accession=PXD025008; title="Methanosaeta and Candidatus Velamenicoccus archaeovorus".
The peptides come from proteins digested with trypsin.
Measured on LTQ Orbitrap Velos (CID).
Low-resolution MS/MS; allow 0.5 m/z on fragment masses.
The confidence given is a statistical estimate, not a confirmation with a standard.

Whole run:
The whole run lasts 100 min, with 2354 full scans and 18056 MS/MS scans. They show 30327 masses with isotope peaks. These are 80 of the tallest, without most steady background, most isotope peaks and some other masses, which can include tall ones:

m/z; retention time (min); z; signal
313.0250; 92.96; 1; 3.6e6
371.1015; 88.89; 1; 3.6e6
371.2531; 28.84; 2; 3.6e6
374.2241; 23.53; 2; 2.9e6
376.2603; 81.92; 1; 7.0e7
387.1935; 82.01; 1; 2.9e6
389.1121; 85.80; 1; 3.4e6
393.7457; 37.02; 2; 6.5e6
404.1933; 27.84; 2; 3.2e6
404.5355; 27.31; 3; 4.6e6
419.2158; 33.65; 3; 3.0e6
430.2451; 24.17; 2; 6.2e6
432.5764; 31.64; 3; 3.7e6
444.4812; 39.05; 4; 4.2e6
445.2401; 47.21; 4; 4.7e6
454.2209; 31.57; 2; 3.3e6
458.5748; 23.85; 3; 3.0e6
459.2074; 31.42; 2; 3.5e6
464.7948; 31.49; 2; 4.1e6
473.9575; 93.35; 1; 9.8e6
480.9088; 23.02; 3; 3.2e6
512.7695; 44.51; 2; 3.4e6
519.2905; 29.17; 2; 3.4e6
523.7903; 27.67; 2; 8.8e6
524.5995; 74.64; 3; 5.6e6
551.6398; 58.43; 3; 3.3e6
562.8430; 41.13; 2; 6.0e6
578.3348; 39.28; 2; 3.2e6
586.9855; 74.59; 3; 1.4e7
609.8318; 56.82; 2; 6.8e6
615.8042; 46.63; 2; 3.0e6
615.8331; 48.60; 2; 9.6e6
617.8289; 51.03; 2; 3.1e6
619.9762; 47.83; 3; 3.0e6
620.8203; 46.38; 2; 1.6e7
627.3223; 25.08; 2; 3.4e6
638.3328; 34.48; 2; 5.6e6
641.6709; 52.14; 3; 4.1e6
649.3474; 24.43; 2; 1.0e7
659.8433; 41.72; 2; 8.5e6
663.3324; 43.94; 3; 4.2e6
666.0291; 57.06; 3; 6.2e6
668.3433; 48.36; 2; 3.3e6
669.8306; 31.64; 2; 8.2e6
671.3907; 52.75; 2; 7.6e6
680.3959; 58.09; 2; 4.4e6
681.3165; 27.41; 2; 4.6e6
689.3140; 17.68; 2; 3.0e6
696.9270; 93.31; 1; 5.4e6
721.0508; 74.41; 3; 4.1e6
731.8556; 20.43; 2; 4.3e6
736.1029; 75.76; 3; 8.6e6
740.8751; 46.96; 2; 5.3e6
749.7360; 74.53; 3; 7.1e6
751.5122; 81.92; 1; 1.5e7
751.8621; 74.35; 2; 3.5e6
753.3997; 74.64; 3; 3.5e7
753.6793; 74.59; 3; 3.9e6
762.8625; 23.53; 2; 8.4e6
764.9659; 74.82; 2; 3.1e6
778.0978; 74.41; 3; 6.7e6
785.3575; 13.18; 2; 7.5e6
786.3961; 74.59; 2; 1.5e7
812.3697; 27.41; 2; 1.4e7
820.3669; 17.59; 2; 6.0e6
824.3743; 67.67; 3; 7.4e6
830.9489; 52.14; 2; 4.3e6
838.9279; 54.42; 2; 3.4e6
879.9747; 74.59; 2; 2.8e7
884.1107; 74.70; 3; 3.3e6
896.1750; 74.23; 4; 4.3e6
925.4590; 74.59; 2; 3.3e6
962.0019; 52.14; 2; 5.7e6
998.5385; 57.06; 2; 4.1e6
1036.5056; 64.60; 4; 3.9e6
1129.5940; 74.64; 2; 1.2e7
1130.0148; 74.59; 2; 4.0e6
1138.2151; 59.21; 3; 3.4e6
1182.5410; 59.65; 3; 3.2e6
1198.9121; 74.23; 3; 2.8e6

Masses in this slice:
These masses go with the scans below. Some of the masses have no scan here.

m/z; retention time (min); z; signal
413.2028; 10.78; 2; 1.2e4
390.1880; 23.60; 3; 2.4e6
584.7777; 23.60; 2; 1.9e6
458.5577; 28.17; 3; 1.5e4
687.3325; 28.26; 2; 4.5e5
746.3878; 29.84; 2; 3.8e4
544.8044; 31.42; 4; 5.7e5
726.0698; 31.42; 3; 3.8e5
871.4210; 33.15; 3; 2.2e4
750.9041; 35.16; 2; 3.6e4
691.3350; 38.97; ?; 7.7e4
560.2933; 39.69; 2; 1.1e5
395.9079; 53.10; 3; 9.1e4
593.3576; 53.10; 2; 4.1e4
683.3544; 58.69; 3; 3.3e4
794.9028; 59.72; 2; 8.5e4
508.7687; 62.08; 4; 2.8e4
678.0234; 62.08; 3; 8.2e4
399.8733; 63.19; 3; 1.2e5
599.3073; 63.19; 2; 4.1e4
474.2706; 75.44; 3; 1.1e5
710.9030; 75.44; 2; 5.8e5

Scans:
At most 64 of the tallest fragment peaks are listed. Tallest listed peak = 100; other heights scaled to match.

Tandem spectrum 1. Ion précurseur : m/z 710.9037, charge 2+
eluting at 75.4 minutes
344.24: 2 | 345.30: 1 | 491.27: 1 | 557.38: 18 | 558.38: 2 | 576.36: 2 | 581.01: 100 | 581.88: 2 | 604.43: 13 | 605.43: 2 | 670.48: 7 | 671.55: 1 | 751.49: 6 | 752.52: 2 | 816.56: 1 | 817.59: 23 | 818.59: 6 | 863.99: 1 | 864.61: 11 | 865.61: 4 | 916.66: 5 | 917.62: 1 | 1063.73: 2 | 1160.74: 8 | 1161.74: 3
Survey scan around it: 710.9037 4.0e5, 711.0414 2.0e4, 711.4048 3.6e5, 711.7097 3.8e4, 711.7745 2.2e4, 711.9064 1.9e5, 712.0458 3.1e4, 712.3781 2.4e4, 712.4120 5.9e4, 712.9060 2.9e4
Peak assignments: y(5) (557.38) | y(6) +L (670.48) | y(7) +F (817.59) | y(8) +V (916.66) | y(10) +PF (1160.74) | y(10)^2 (581.01) | b(5) (604.43) | b(6) +F (751.49) | b(7) +L (864.61) | y(5) iso1 (558.38) | b(5) iso1 (605.43) | y(6) iso1 (671.55) | b(6) iso1 (752.52) | y(7) iso1 (818.59) | b(7) iso1 (865.61) | y(8) iso1 (917.62) | y(10) iso1 (1161.74)
Peptide: FLPFVFLPDGIR (confident)

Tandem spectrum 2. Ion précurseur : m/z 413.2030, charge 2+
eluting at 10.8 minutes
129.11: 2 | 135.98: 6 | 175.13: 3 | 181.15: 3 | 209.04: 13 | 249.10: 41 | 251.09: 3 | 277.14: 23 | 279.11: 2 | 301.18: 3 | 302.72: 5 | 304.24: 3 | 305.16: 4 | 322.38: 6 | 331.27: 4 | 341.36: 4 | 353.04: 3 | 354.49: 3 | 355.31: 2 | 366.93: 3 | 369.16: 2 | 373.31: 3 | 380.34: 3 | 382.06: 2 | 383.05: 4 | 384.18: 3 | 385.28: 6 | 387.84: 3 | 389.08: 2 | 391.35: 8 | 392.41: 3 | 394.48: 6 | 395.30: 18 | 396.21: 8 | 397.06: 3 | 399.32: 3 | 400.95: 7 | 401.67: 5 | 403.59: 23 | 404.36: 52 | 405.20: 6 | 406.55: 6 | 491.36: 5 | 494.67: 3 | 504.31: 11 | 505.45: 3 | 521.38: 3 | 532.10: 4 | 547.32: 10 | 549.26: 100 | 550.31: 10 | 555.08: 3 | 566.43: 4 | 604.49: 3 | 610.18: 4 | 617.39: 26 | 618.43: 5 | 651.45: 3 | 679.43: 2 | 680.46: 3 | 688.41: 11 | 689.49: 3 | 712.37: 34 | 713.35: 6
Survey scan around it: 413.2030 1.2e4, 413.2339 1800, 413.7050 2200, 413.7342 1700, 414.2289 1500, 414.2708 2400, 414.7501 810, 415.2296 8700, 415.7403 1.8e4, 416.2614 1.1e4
Peak assignments: y(3) +ASK (305.16) | y(5) +ED (549.26) | y(6) +Y (712.37) | b(2) +IY (277.14) | b(4) +ED (521.38) | b(6) +AS (679.43) | a(2) (249.10) | prec-H2O^2 (404.36) | y(5) iso1 (550.31) | y(6) iso1 (713.35)
Peptide: IYEDASK (tentative)

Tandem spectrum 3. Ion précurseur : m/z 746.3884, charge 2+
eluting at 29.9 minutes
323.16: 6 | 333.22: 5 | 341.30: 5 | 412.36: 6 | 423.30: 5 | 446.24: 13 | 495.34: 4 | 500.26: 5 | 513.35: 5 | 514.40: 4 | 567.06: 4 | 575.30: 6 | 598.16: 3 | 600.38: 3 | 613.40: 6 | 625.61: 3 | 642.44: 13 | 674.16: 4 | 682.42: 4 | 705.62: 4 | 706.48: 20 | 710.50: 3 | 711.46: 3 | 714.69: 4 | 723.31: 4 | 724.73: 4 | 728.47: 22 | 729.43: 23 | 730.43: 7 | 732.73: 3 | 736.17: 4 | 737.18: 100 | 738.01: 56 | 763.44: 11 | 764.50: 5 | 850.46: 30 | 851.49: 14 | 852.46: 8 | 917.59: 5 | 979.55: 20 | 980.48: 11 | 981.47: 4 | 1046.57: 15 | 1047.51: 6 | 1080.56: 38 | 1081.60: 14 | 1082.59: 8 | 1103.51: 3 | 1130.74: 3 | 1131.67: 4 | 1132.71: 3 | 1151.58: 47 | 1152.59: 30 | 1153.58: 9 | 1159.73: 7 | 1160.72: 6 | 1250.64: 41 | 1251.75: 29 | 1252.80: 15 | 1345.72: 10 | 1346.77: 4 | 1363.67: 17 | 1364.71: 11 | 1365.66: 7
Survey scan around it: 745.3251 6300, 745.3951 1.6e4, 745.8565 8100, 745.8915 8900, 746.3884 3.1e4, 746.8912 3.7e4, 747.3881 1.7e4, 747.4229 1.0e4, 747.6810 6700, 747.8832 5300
Peak assignments: y(3) +GEK (333.22) | y(4) +L (446.24) | y(5) +E (575.30) | y(6) +M (706.48) | y(7) +G (763.44) | y(8) +S (850.46) | y(9) +E (979.55) | y(10) +T (1080.56) | y(11) +A (1151.58) | y(12) +V (1250.64) | y(13) +L (1363.67) | y(13)^2 (682.42) | b(3) +KLV (341.30) | b(4) +A (412.36) | b(5) +T (513.35) | b(6) +E (642.44) | b(7) +S (729.43) | b(9) +GM (917.59) | b(10) +E (1046.57) | b(11) +L (1159.73) | b(13) +GE (1345.72) | b(5)-H2O (495.34) | b(7)-H2O (711.46) | a(11) (1131.67) | prec-H2O^2 (737.18) | b(7) iso1 (730.43) | y(7) iso1 (764.50) | y(8) iso1 (851.49) | y(9) iso1 (980.48) | b(10) iso1 (1047.51) | y(10) iso1 (1081.60) | y(11) iso1 (1152.59) | b(11) iso1 (1160.72) | y(12) iso1 (1251.75) | y(13) iso1 (1364.71)
Peptide: KLVATESGMELGEK (confident)

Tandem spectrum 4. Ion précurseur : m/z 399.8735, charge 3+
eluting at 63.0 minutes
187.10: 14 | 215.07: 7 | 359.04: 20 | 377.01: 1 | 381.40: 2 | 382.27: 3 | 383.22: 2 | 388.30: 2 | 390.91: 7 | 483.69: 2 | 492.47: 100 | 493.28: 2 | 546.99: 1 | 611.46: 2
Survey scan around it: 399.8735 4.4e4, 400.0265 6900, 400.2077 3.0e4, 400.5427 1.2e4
Peak assignments: y(3) +LVK (359.04) | y(5) +HD (611.46) | y(7)^2 +WW (492.47) | b(2) +DV (215.07) | a(2) (187.10)
Peptide: DVWWHDLVK (fairly confident)

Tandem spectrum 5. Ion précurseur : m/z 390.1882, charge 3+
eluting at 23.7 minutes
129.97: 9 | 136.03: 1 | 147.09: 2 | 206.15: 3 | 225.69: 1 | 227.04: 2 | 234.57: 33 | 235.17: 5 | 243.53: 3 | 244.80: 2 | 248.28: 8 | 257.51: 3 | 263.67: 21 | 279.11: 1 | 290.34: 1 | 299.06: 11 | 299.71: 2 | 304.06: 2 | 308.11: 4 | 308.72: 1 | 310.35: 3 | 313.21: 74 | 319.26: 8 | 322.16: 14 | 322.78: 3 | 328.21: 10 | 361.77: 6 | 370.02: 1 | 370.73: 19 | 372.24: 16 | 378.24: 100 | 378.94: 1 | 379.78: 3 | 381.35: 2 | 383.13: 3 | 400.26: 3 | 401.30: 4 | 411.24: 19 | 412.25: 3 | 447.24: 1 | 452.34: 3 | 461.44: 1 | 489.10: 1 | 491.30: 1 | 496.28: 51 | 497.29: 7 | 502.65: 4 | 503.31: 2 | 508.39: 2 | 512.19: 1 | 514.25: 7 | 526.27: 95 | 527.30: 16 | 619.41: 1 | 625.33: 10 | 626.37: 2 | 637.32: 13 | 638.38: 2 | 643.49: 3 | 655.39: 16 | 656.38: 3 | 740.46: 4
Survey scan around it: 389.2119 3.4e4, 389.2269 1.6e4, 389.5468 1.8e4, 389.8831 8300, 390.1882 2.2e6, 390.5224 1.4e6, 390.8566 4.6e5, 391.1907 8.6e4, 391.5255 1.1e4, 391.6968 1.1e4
Peak assignments: y(2) +TK (248.28) | y(3) +Y (411.24) | y(3)^2 (206.15) | y(4) +D (526.27) | y(4)^2 (263.67) | y(5) +E (655.39) | y(5)^2 (328.21) | b(3) +ERD (401.30) | b(4) +I (514.25) | b(5) +E (643.49) | b(5)^2 (322.16) | b(6)^2 +D (379.78) | y(5)-H2O (637.32) | b(3)-H2O (383.13) | b(4)-H2O (496.28) | b(5)-H2O (625.33) | b(5)-H2O^2 (313.21) | b(6)-H2O (740.46) | b(6)-H2O^2 (370.73) | y(3) iso1 (412.25) | y(4) iso1 (527.30) | b(5)-H2O iso1 (626.37) | y(5)-H2O iso1 (638.38) | y(5) iso1 (656.38)
Peptide: ERDIEDYTK (confident)

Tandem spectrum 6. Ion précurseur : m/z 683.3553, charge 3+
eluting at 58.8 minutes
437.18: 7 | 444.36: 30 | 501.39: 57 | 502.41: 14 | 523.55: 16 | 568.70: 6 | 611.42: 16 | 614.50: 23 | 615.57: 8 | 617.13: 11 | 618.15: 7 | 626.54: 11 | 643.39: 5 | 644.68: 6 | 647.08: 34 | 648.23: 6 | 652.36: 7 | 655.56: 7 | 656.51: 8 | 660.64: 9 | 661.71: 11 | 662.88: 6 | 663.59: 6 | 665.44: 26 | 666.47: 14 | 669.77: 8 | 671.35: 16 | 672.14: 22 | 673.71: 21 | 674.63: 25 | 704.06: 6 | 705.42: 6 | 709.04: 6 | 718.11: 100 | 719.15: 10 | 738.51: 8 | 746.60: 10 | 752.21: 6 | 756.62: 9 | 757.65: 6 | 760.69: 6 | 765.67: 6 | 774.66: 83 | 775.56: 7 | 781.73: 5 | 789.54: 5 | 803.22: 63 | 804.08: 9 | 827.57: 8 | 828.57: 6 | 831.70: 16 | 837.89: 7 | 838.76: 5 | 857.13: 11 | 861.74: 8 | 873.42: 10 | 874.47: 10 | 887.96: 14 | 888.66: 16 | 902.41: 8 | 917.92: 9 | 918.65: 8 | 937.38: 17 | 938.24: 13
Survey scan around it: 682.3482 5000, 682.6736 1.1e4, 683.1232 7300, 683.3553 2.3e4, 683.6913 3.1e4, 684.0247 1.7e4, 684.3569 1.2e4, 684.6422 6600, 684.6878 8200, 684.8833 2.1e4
Peak assignments: y(4) (444.36) | y(5) +G (501.39) | y(6) +I (614.50) | y(8) +AA (756.62) | y(9) +A (827.57) | y(13)^2 (665.44) | b(11)^2 (611.42) | b(12)^2 +A (647.08) | b(14)^2 +AA (718.11) | b(15)^2 +I (774.66) | b(16)^2 +G (803.22) | b(17)^2 +G (831.70) | b(18)^2 +L (887.96) | y(8)-H2O (738.51) | y(5) iso1 (502.41) | y(6) iso1 (615.57)
Peptide: M[Oxidation]AGVSKEEMLEAAAIGGLVR (leaning); else MAGVSKEEM[Oxidation]LEAAAIGGLVR (doubtful)

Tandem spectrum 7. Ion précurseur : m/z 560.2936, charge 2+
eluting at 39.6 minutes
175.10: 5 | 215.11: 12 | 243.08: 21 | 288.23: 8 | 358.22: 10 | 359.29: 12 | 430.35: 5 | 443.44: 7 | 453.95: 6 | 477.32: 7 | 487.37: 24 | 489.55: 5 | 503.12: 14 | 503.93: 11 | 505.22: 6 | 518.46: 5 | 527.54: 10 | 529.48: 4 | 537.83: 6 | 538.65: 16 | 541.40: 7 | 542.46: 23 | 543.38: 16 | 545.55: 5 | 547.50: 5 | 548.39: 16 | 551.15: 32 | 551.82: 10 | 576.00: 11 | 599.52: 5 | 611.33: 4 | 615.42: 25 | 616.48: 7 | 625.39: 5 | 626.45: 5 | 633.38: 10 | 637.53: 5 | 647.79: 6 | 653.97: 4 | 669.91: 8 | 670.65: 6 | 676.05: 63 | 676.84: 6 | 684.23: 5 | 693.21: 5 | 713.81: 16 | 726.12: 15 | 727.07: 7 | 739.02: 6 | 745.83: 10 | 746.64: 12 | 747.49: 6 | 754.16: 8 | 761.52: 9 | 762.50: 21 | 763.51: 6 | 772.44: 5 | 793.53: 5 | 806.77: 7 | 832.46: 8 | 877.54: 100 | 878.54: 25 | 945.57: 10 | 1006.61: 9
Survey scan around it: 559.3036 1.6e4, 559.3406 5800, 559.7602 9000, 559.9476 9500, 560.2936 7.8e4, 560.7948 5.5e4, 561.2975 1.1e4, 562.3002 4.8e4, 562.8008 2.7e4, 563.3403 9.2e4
Peak assignments: y(1) +R (175.10) | y(2) +L (288.23) | y(3) +A (359.29) | y(4) +Q (487.37) | y(5) +Q (615.42) | y(6) +F (762.50) | y(7) +D (877.54) | y(8) +E (1006.61) | b(2) +IE (243.08) | b(3) +D (358.22) | b(4) +F (505.22) | b(5) +Q (633.38) | b(6) +Q (761.52) | b(7) +A (832.46) | b(8) +L (945.57) | a(2) (215.11) | a(4) (477.32) | prec-H2O^2 (551.15) | y(5) iso1 (616.48) | y(6) iso1 (763.51) | y(7) iso1 (878.54)
Peptide: IEDFQQALR (confident)

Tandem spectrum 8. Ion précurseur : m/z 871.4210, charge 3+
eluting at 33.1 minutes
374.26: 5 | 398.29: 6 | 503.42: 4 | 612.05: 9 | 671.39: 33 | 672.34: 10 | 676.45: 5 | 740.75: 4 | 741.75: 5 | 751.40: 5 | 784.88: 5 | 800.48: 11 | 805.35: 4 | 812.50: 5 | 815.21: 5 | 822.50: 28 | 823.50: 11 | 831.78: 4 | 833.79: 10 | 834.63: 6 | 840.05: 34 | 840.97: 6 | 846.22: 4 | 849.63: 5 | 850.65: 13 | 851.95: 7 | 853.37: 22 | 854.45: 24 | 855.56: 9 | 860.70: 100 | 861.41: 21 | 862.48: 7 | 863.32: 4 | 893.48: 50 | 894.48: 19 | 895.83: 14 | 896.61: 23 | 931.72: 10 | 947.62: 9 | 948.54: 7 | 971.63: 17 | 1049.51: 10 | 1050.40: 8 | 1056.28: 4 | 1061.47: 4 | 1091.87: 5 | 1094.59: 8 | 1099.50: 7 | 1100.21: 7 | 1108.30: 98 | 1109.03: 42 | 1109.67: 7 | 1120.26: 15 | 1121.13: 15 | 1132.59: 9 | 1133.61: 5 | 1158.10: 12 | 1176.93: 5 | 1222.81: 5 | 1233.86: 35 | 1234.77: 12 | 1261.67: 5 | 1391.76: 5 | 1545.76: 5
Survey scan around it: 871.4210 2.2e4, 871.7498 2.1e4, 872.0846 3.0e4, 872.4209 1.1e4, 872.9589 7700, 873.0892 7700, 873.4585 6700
Peak assignments: y(3) +NLK (374.26) | y(4) +E (503.42) | y(6) +PA (671.39) | y(7) +E (800.48) | y(8) +M[Oxidation] (947.62) | y(9) +M[Oxidation] (1094.59) | y(10)^2 +Q (612.05) | y(11)^2 +E (676.45) | y(12)^2 +E (740.75) | y(15)^2 +PAA (860.70) | y(16)^2 +A (895.83) | y(17)^2 +A (931.72) | y(20)^2 +PQQ (1108.30) | b(4) (398.29) | b(7) +PQQ (751.40) | b(8) +A (822.50) | b(9) +A (893.48) | b(11) +PA (1061.47) | b(12) +A (1132.59) | b(13) +E (1261.67) | b(16)^2 +EQM[Oxidation] (833.79) | b(18)^2 +M[Oxidation]E (971.63) | b(21)^2 +PAE (1120.26) | b(23)^2 +NL (1233.86) | b(8)-NH3 (805.35) | y(6) iso1 (672.34) | b(8) iso1 (823.50) | b(9) iso1 (894.48) | b(12) iso1 (1133.61)
Peptide: VAQVPQQAAPAAEEQM[Oxidation]M[Oxidation]EPAENLK (fairly confident)

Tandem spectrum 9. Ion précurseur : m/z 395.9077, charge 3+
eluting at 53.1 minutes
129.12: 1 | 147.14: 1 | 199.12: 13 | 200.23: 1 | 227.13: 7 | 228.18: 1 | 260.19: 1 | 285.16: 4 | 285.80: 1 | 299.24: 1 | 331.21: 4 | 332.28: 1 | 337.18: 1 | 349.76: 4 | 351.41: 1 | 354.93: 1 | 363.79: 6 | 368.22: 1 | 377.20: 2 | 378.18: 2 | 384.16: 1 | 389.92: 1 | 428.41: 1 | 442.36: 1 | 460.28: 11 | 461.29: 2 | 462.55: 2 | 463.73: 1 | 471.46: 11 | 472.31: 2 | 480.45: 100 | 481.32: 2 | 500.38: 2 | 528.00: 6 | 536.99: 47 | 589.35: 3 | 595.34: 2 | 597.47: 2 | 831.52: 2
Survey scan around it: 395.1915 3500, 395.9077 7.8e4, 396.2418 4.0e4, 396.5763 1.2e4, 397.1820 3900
Peak assignments: y(3) +ALK (331.21) | y(4) +E (460.28) | y(5) +E (589.35) | y(7) +EL (831.52) | y(8)^2 +K (480.45) | y(9)^2 +I (536.99) | b(2) +LI (227.13) | b(6)^2 (363.79) | y(8)-H2O^2 (471.46) | y(9)-H2O^2 (528.00) | a(2) (199.12) | y(4) iso1 (461.29)
Peptide: LIKELEEALK (confident)

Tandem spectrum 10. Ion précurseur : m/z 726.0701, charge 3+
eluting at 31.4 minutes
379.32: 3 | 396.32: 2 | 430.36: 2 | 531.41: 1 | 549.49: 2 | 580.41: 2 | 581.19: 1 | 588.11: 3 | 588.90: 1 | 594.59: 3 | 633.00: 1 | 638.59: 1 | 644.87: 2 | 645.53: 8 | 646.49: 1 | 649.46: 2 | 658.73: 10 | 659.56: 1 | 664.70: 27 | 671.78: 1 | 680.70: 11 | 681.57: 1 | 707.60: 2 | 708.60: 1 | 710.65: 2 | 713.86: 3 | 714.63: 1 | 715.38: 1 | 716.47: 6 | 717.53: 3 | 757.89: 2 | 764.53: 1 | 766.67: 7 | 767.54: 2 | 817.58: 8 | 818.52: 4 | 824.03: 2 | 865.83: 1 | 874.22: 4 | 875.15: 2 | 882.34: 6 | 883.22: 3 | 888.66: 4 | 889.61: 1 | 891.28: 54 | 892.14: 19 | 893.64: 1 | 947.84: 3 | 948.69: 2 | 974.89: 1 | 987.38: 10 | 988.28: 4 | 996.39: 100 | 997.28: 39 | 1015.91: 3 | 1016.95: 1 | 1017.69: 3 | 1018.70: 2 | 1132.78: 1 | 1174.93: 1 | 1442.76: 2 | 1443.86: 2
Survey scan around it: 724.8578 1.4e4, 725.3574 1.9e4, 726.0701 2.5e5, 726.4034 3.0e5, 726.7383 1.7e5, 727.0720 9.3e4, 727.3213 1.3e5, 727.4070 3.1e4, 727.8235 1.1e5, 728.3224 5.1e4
Peak assignments: y(4) (430.36) | y(6) +NT (645.53) | y(7) +A (716.47) | y(8) +T (817.58) | y(9) +A (888.66) | y(10) +E (1017.69) | y(14) (1442.76) | y(17)^2 +PLK (891.28) | y(17)^3 (594.59) | y(18)^2 +L (947.84) | y(19)^2 +P (996.39) | b(11)^2 (580.41) | b(13)^2 +EA (680.70) | b(15)^2 +TA (766.67) | b(17)^2 +NT (874.22) | b(20)^2 +PSV (1015.91) | y(19)-H2O^2 (987.38) | y(19)-H2O^3 (658.73) | b(4)-NH3 (379.32) | y(19)^3 or y(13)-H2O^2 (664.70) | y(6) iso1 (646.49) | y(8) iso1 (818.52) | y(9) iso1 (889.61) | y(10) iso1 (1018.70)
Peptide: GKPLPLKPNVDEATANTPSVK (confident)

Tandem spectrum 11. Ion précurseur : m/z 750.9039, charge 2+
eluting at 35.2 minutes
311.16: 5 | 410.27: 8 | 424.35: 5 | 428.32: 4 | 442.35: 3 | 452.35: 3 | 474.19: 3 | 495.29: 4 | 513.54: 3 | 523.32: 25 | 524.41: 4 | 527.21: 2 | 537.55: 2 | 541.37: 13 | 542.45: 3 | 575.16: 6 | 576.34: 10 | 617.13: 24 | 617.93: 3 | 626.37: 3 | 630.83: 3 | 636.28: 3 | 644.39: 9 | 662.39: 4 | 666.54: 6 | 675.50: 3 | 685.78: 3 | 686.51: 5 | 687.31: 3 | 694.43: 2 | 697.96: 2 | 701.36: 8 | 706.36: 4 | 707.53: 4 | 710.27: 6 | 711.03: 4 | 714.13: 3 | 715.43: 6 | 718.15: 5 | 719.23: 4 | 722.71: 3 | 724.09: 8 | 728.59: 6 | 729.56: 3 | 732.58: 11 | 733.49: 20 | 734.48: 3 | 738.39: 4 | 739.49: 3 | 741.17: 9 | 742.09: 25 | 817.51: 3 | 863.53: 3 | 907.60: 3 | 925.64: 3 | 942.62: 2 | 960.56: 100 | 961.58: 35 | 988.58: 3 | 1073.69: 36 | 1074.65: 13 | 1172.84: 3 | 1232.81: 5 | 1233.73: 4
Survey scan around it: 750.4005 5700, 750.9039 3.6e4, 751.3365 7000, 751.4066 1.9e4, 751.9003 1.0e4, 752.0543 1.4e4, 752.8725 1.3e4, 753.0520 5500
Peak assignments: y(5) (576.34) | y(6) +V (675.50) | y(8) +TS (863.53) | y(9) +P (960.56) | y(10) +L (1073.69) | y(11) +V (1172.84) | b(5) (428.32) | b(6) +L (541.37) | b(10) (925.64) | y(9)-H2O (942.62) | b(4)-H2O (311.16) | b(5)-H2O (410.27) | b(6)-H2O (523.32) | b(10)-H2O (907.60) | a(6) (513.54) | prec-H2O^2 (742.09) | b(6)-H2O iso1 (524.41) | b(6) iso1 (542.45) | y(9) iso1 (961.58) | y(10) iso1 (1074.65)
Peptide: VGATVLPTSVGNTER (confident)

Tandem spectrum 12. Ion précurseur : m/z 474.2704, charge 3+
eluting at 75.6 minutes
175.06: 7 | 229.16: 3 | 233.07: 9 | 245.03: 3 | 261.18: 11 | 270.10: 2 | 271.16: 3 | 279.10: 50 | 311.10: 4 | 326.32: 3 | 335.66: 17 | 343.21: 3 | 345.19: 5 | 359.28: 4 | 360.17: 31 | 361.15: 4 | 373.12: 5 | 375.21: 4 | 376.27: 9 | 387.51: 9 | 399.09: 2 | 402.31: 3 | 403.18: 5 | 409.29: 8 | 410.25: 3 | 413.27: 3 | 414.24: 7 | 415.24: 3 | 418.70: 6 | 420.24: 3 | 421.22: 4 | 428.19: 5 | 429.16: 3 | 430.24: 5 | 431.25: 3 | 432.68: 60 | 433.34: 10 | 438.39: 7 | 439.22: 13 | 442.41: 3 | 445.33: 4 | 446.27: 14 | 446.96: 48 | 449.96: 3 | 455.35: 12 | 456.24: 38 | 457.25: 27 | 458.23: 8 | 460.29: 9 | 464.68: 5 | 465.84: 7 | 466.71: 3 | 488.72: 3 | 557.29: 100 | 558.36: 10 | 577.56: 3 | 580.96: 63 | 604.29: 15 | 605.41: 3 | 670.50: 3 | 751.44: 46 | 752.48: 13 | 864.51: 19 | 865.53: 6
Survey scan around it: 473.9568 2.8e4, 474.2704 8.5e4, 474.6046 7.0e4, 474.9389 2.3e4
The same neutral mass as scan 1, in a different charge state and at about the same time. Recurring here: that scan's b(5), b(6), b(7), y(5), y(6) and y(10)^2.
Peak assignments: y(1) +R (175.06) | y(3) +GI (345.19) | y(4) +D (460.29) | y(5) +P (557.29) | y(5)^2 (279.10) | y(6) +L (670.50) | y(6)^2 (335.66) | y(7)^2 +F (409.29) | y(10)^2 +PFV (580.96) | b(2) +FL (261.18) | b(5) +PFV (604.29) | b(6) +F (751.44) | b(6)^2 (376.27) | b(7) +L (864.51) | b(7)^2 (432.68) | y(2)-NH3 (271.16) | y(5) iso1 (558.36) | b(5) iso1 (605.41) | b(6) iso1 (752.48) | b(7) iso1 (865.53)
Peptide: FLPFVFLPDGIR (confident)

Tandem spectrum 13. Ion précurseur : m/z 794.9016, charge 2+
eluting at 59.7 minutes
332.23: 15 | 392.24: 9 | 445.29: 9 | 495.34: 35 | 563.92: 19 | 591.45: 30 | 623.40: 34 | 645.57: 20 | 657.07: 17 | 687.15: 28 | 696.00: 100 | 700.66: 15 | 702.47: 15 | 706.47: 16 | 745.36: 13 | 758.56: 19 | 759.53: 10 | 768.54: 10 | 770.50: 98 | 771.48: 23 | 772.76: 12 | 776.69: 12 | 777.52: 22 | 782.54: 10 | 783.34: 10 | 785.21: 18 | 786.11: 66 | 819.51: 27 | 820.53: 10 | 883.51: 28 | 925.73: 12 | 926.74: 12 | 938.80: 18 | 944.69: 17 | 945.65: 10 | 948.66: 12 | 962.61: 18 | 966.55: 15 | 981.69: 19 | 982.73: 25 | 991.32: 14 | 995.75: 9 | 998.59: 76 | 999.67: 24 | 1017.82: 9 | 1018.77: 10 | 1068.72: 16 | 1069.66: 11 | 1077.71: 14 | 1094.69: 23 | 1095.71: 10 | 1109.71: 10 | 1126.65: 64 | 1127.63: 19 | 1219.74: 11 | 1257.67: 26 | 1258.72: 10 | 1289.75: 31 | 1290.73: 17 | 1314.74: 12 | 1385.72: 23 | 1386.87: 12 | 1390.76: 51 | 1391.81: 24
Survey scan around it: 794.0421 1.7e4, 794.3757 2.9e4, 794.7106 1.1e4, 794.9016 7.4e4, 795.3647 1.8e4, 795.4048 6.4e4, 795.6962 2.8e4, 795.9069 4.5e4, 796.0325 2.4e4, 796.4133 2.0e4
Peak assignments: y(4) (332.23) | y(5) +Y (495.34) | y(6) +Q (623.40) | y(7) +F (770.50) | y(8) +I (883.51) | y(9) +D (998.59) | y(10) +Q (1126.65) | y(10)^2 (563.92) | y(11) +Y (1289.75) | y(11)^2 (645.57) | y(12) +T (1390.76) | y(12)^2 (696.00) | b(5) (591.45) | b(6) +D (706.47) | b(7) +I (819.51) | b(8) +F (966.55) | b(9) +Q (1094.69) | b(10) +Y (1257.67) | b(11) +G (1314.74) | b(12) +A (1385.72) | b(4)-H2O (445.29) | b(8)-H2O (948.66) | prec-H2O^2 (786.11) | y(7) iso1 (771.48) | b(7) iso1 (820.53) | y(9) iso1 (999.67) | b(9) iso1 (1095.71) | y(10) iso1 (1127.63) | b(10) iso1 (1258.72) | y(11) iso1 (1290.73) | b(12) iso1 (1386.87) | y(12) iso1 (1391.81)
Peptide: VVTYQDIFQYGAGK (confident)

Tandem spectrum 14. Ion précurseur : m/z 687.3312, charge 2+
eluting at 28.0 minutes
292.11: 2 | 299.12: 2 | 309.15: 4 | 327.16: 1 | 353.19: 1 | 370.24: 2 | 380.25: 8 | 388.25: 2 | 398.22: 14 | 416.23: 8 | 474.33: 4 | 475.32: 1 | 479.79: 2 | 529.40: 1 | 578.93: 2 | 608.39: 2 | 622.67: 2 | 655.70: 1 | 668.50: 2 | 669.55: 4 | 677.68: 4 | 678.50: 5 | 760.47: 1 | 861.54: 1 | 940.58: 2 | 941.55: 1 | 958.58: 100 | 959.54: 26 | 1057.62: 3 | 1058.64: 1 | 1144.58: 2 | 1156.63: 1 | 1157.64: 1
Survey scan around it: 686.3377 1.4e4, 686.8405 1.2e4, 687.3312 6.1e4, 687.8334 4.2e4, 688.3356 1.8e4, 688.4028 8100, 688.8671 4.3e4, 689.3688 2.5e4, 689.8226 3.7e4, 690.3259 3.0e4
Peak assignments: y(8) (958.58) | y(8)^2 (479.79) | y(9) +V (1057.62) | y(10) +S (1144.58) | y(11)^2 +A (608.39) | b(5) (416.23) | y(2)-H2O (292.11) | y(8)-H2O (940.58) | b(5)-H2O (398.22) | prec-H2O^2 (678.50) | y(8) iso1 (959.54) | y(9) iso1 (1058.64)
Peptide: ASASVPTGTYEYK (confident)

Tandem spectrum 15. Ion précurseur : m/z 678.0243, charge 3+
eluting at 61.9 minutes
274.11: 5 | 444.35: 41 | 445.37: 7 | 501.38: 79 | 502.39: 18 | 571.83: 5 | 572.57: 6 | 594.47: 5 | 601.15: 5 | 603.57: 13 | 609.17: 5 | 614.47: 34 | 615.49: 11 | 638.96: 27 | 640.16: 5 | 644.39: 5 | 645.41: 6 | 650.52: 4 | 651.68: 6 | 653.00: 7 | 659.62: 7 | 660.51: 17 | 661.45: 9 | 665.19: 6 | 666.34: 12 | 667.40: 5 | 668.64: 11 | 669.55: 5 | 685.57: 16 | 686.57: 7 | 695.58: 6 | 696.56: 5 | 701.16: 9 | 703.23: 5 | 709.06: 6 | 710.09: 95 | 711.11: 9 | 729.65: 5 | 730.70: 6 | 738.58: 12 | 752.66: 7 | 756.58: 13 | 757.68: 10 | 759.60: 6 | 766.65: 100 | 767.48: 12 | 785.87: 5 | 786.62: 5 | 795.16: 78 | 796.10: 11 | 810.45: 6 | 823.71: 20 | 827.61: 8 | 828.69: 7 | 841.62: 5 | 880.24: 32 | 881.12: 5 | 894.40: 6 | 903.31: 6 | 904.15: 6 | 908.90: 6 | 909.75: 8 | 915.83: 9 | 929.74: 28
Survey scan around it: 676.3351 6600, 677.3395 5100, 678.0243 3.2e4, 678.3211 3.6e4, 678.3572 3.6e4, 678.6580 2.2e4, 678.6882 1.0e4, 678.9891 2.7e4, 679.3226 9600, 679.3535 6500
Peak assignments: y(4) (444.35) | y(5) +G (501.38) | y(6) +I (614.47) | y(7) +A (685.57) | y(8) +A (756.58) | y(9) +A (827.61) | y(18)^2 (915.83) | b(11)^2 (603.57) | b(12)^2 +A (638.96) | b(14)^2 +AA (710.09) | b(15)^2 +I (766.65) | b(16)^2 +G (795.16) | b(17)^2 +G (823.71) | b(18)^2 +L (880.24) | b(19)^2 +V (929.74) | y(8)-H2O (738.58) | y(4) iso1 (445.37) | y(5) iso1 (502.39) | y(6) iso1 (615.49) | y(7) iso1 (686.57)
Peptide: MAGVSKEEMLEAAAIGGLVR (confident)

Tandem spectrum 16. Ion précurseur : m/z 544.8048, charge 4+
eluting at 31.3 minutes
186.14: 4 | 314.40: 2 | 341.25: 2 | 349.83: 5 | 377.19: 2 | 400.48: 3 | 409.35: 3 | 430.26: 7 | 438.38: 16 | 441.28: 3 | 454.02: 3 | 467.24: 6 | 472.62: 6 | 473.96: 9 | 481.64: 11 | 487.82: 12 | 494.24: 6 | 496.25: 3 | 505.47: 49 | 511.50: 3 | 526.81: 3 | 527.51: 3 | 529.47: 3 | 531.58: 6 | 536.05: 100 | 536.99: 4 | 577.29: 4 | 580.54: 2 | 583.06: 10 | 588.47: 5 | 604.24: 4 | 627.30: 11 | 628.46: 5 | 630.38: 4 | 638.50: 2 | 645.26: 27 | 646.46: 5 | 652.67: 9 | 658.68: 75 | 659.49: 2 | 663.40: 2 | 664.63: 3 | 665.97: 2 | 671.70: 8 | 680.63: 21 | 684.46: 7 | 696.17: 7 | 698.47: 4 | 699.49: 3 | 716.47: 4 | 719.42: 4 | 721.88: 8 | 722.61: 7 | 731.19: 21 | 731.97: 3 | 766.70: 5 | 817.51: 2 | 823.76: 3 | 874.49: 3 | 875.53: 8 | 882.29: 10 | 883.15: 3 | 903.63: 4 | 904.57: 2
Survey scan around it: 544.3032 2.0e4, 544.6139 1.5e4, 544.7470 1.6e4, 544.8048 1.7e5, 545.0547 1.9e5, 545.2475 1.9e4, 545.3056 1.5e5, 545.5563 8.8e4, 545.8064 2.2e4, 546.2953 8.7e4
The same neutral mass as scan 10, in a different charge state and at about the same time. The peaks in common include that scan's b(13)^2, y(4), y(6) and y(8).
Peak assignments: y(4) (430.26) | y(6) +NT (645.26) | y(8) +TA (817.51) | b(2) +GK (186.14) | b(13)^2 (680.63) | b(14)^2 +T (731.19) | b(14)^3 (487.82) | b(17)^3 +ANT (583.06) | y(6)-H2O (627.30) | y(19)-H2O^3 (658.68) | b(15)-H2O^3 (505.47) | y(14)^2 or b(14)-H2O^2 (721.88) | y(17)-H2O^2 or y(17)-NH3^2 (882.29) | y(6)-H2O iso1 (628.46)
Peptide: GKPLPLKPNVDEATANTPSVK (fairly confident)

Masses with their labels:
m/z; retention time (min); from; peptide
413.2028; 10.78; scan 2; IYEDASK (only a guess)
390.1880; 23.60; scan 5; ERDIEDYTK
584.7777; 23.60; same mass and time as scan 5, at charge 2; ERDIEDYTK
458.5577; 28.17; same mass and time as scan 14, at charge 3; ASASVPTGTYEYK
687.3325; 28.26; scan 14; ASASVPTGTYEYK
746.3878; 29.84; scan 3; KLVATESGMELGEK
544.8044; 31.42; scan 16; GKPLPLKPNVDEATANTPSVK
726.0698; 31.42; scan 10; GKPLPLKPNVDEATANTPSVK
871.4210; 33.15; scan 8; VAQVPQQAAPAAEEQM[Oxidation]M[Oxidation]EPAENLK
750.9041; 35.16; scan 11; VGATVLPTSVGNTER
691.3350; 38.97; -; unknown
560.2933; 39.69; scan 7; IEDFQQALR
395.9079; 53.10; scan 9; LIKELEEALK
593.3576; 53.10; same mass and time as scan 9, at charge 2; LIKELEEALK
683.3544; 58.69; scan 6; M[Oxidation]AGVSKEEMLEAAAIGGLVR (site uncertain)
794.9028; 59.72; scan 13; VVTYQDIFQYGAGK
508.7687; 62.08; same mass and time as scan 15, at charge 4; MAGVSKEEMLEAAAIGGLVR
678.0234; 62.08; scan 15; MAGVSKEEMLEAAAIGGLVR
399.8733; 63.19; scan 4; DVWWHDLVK
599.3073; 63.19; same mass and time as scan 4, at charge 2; DVWWHDLVK
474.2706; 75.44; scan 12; FLPFVFLPDGIR
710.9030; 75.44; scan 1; FLPFVFLPDGIR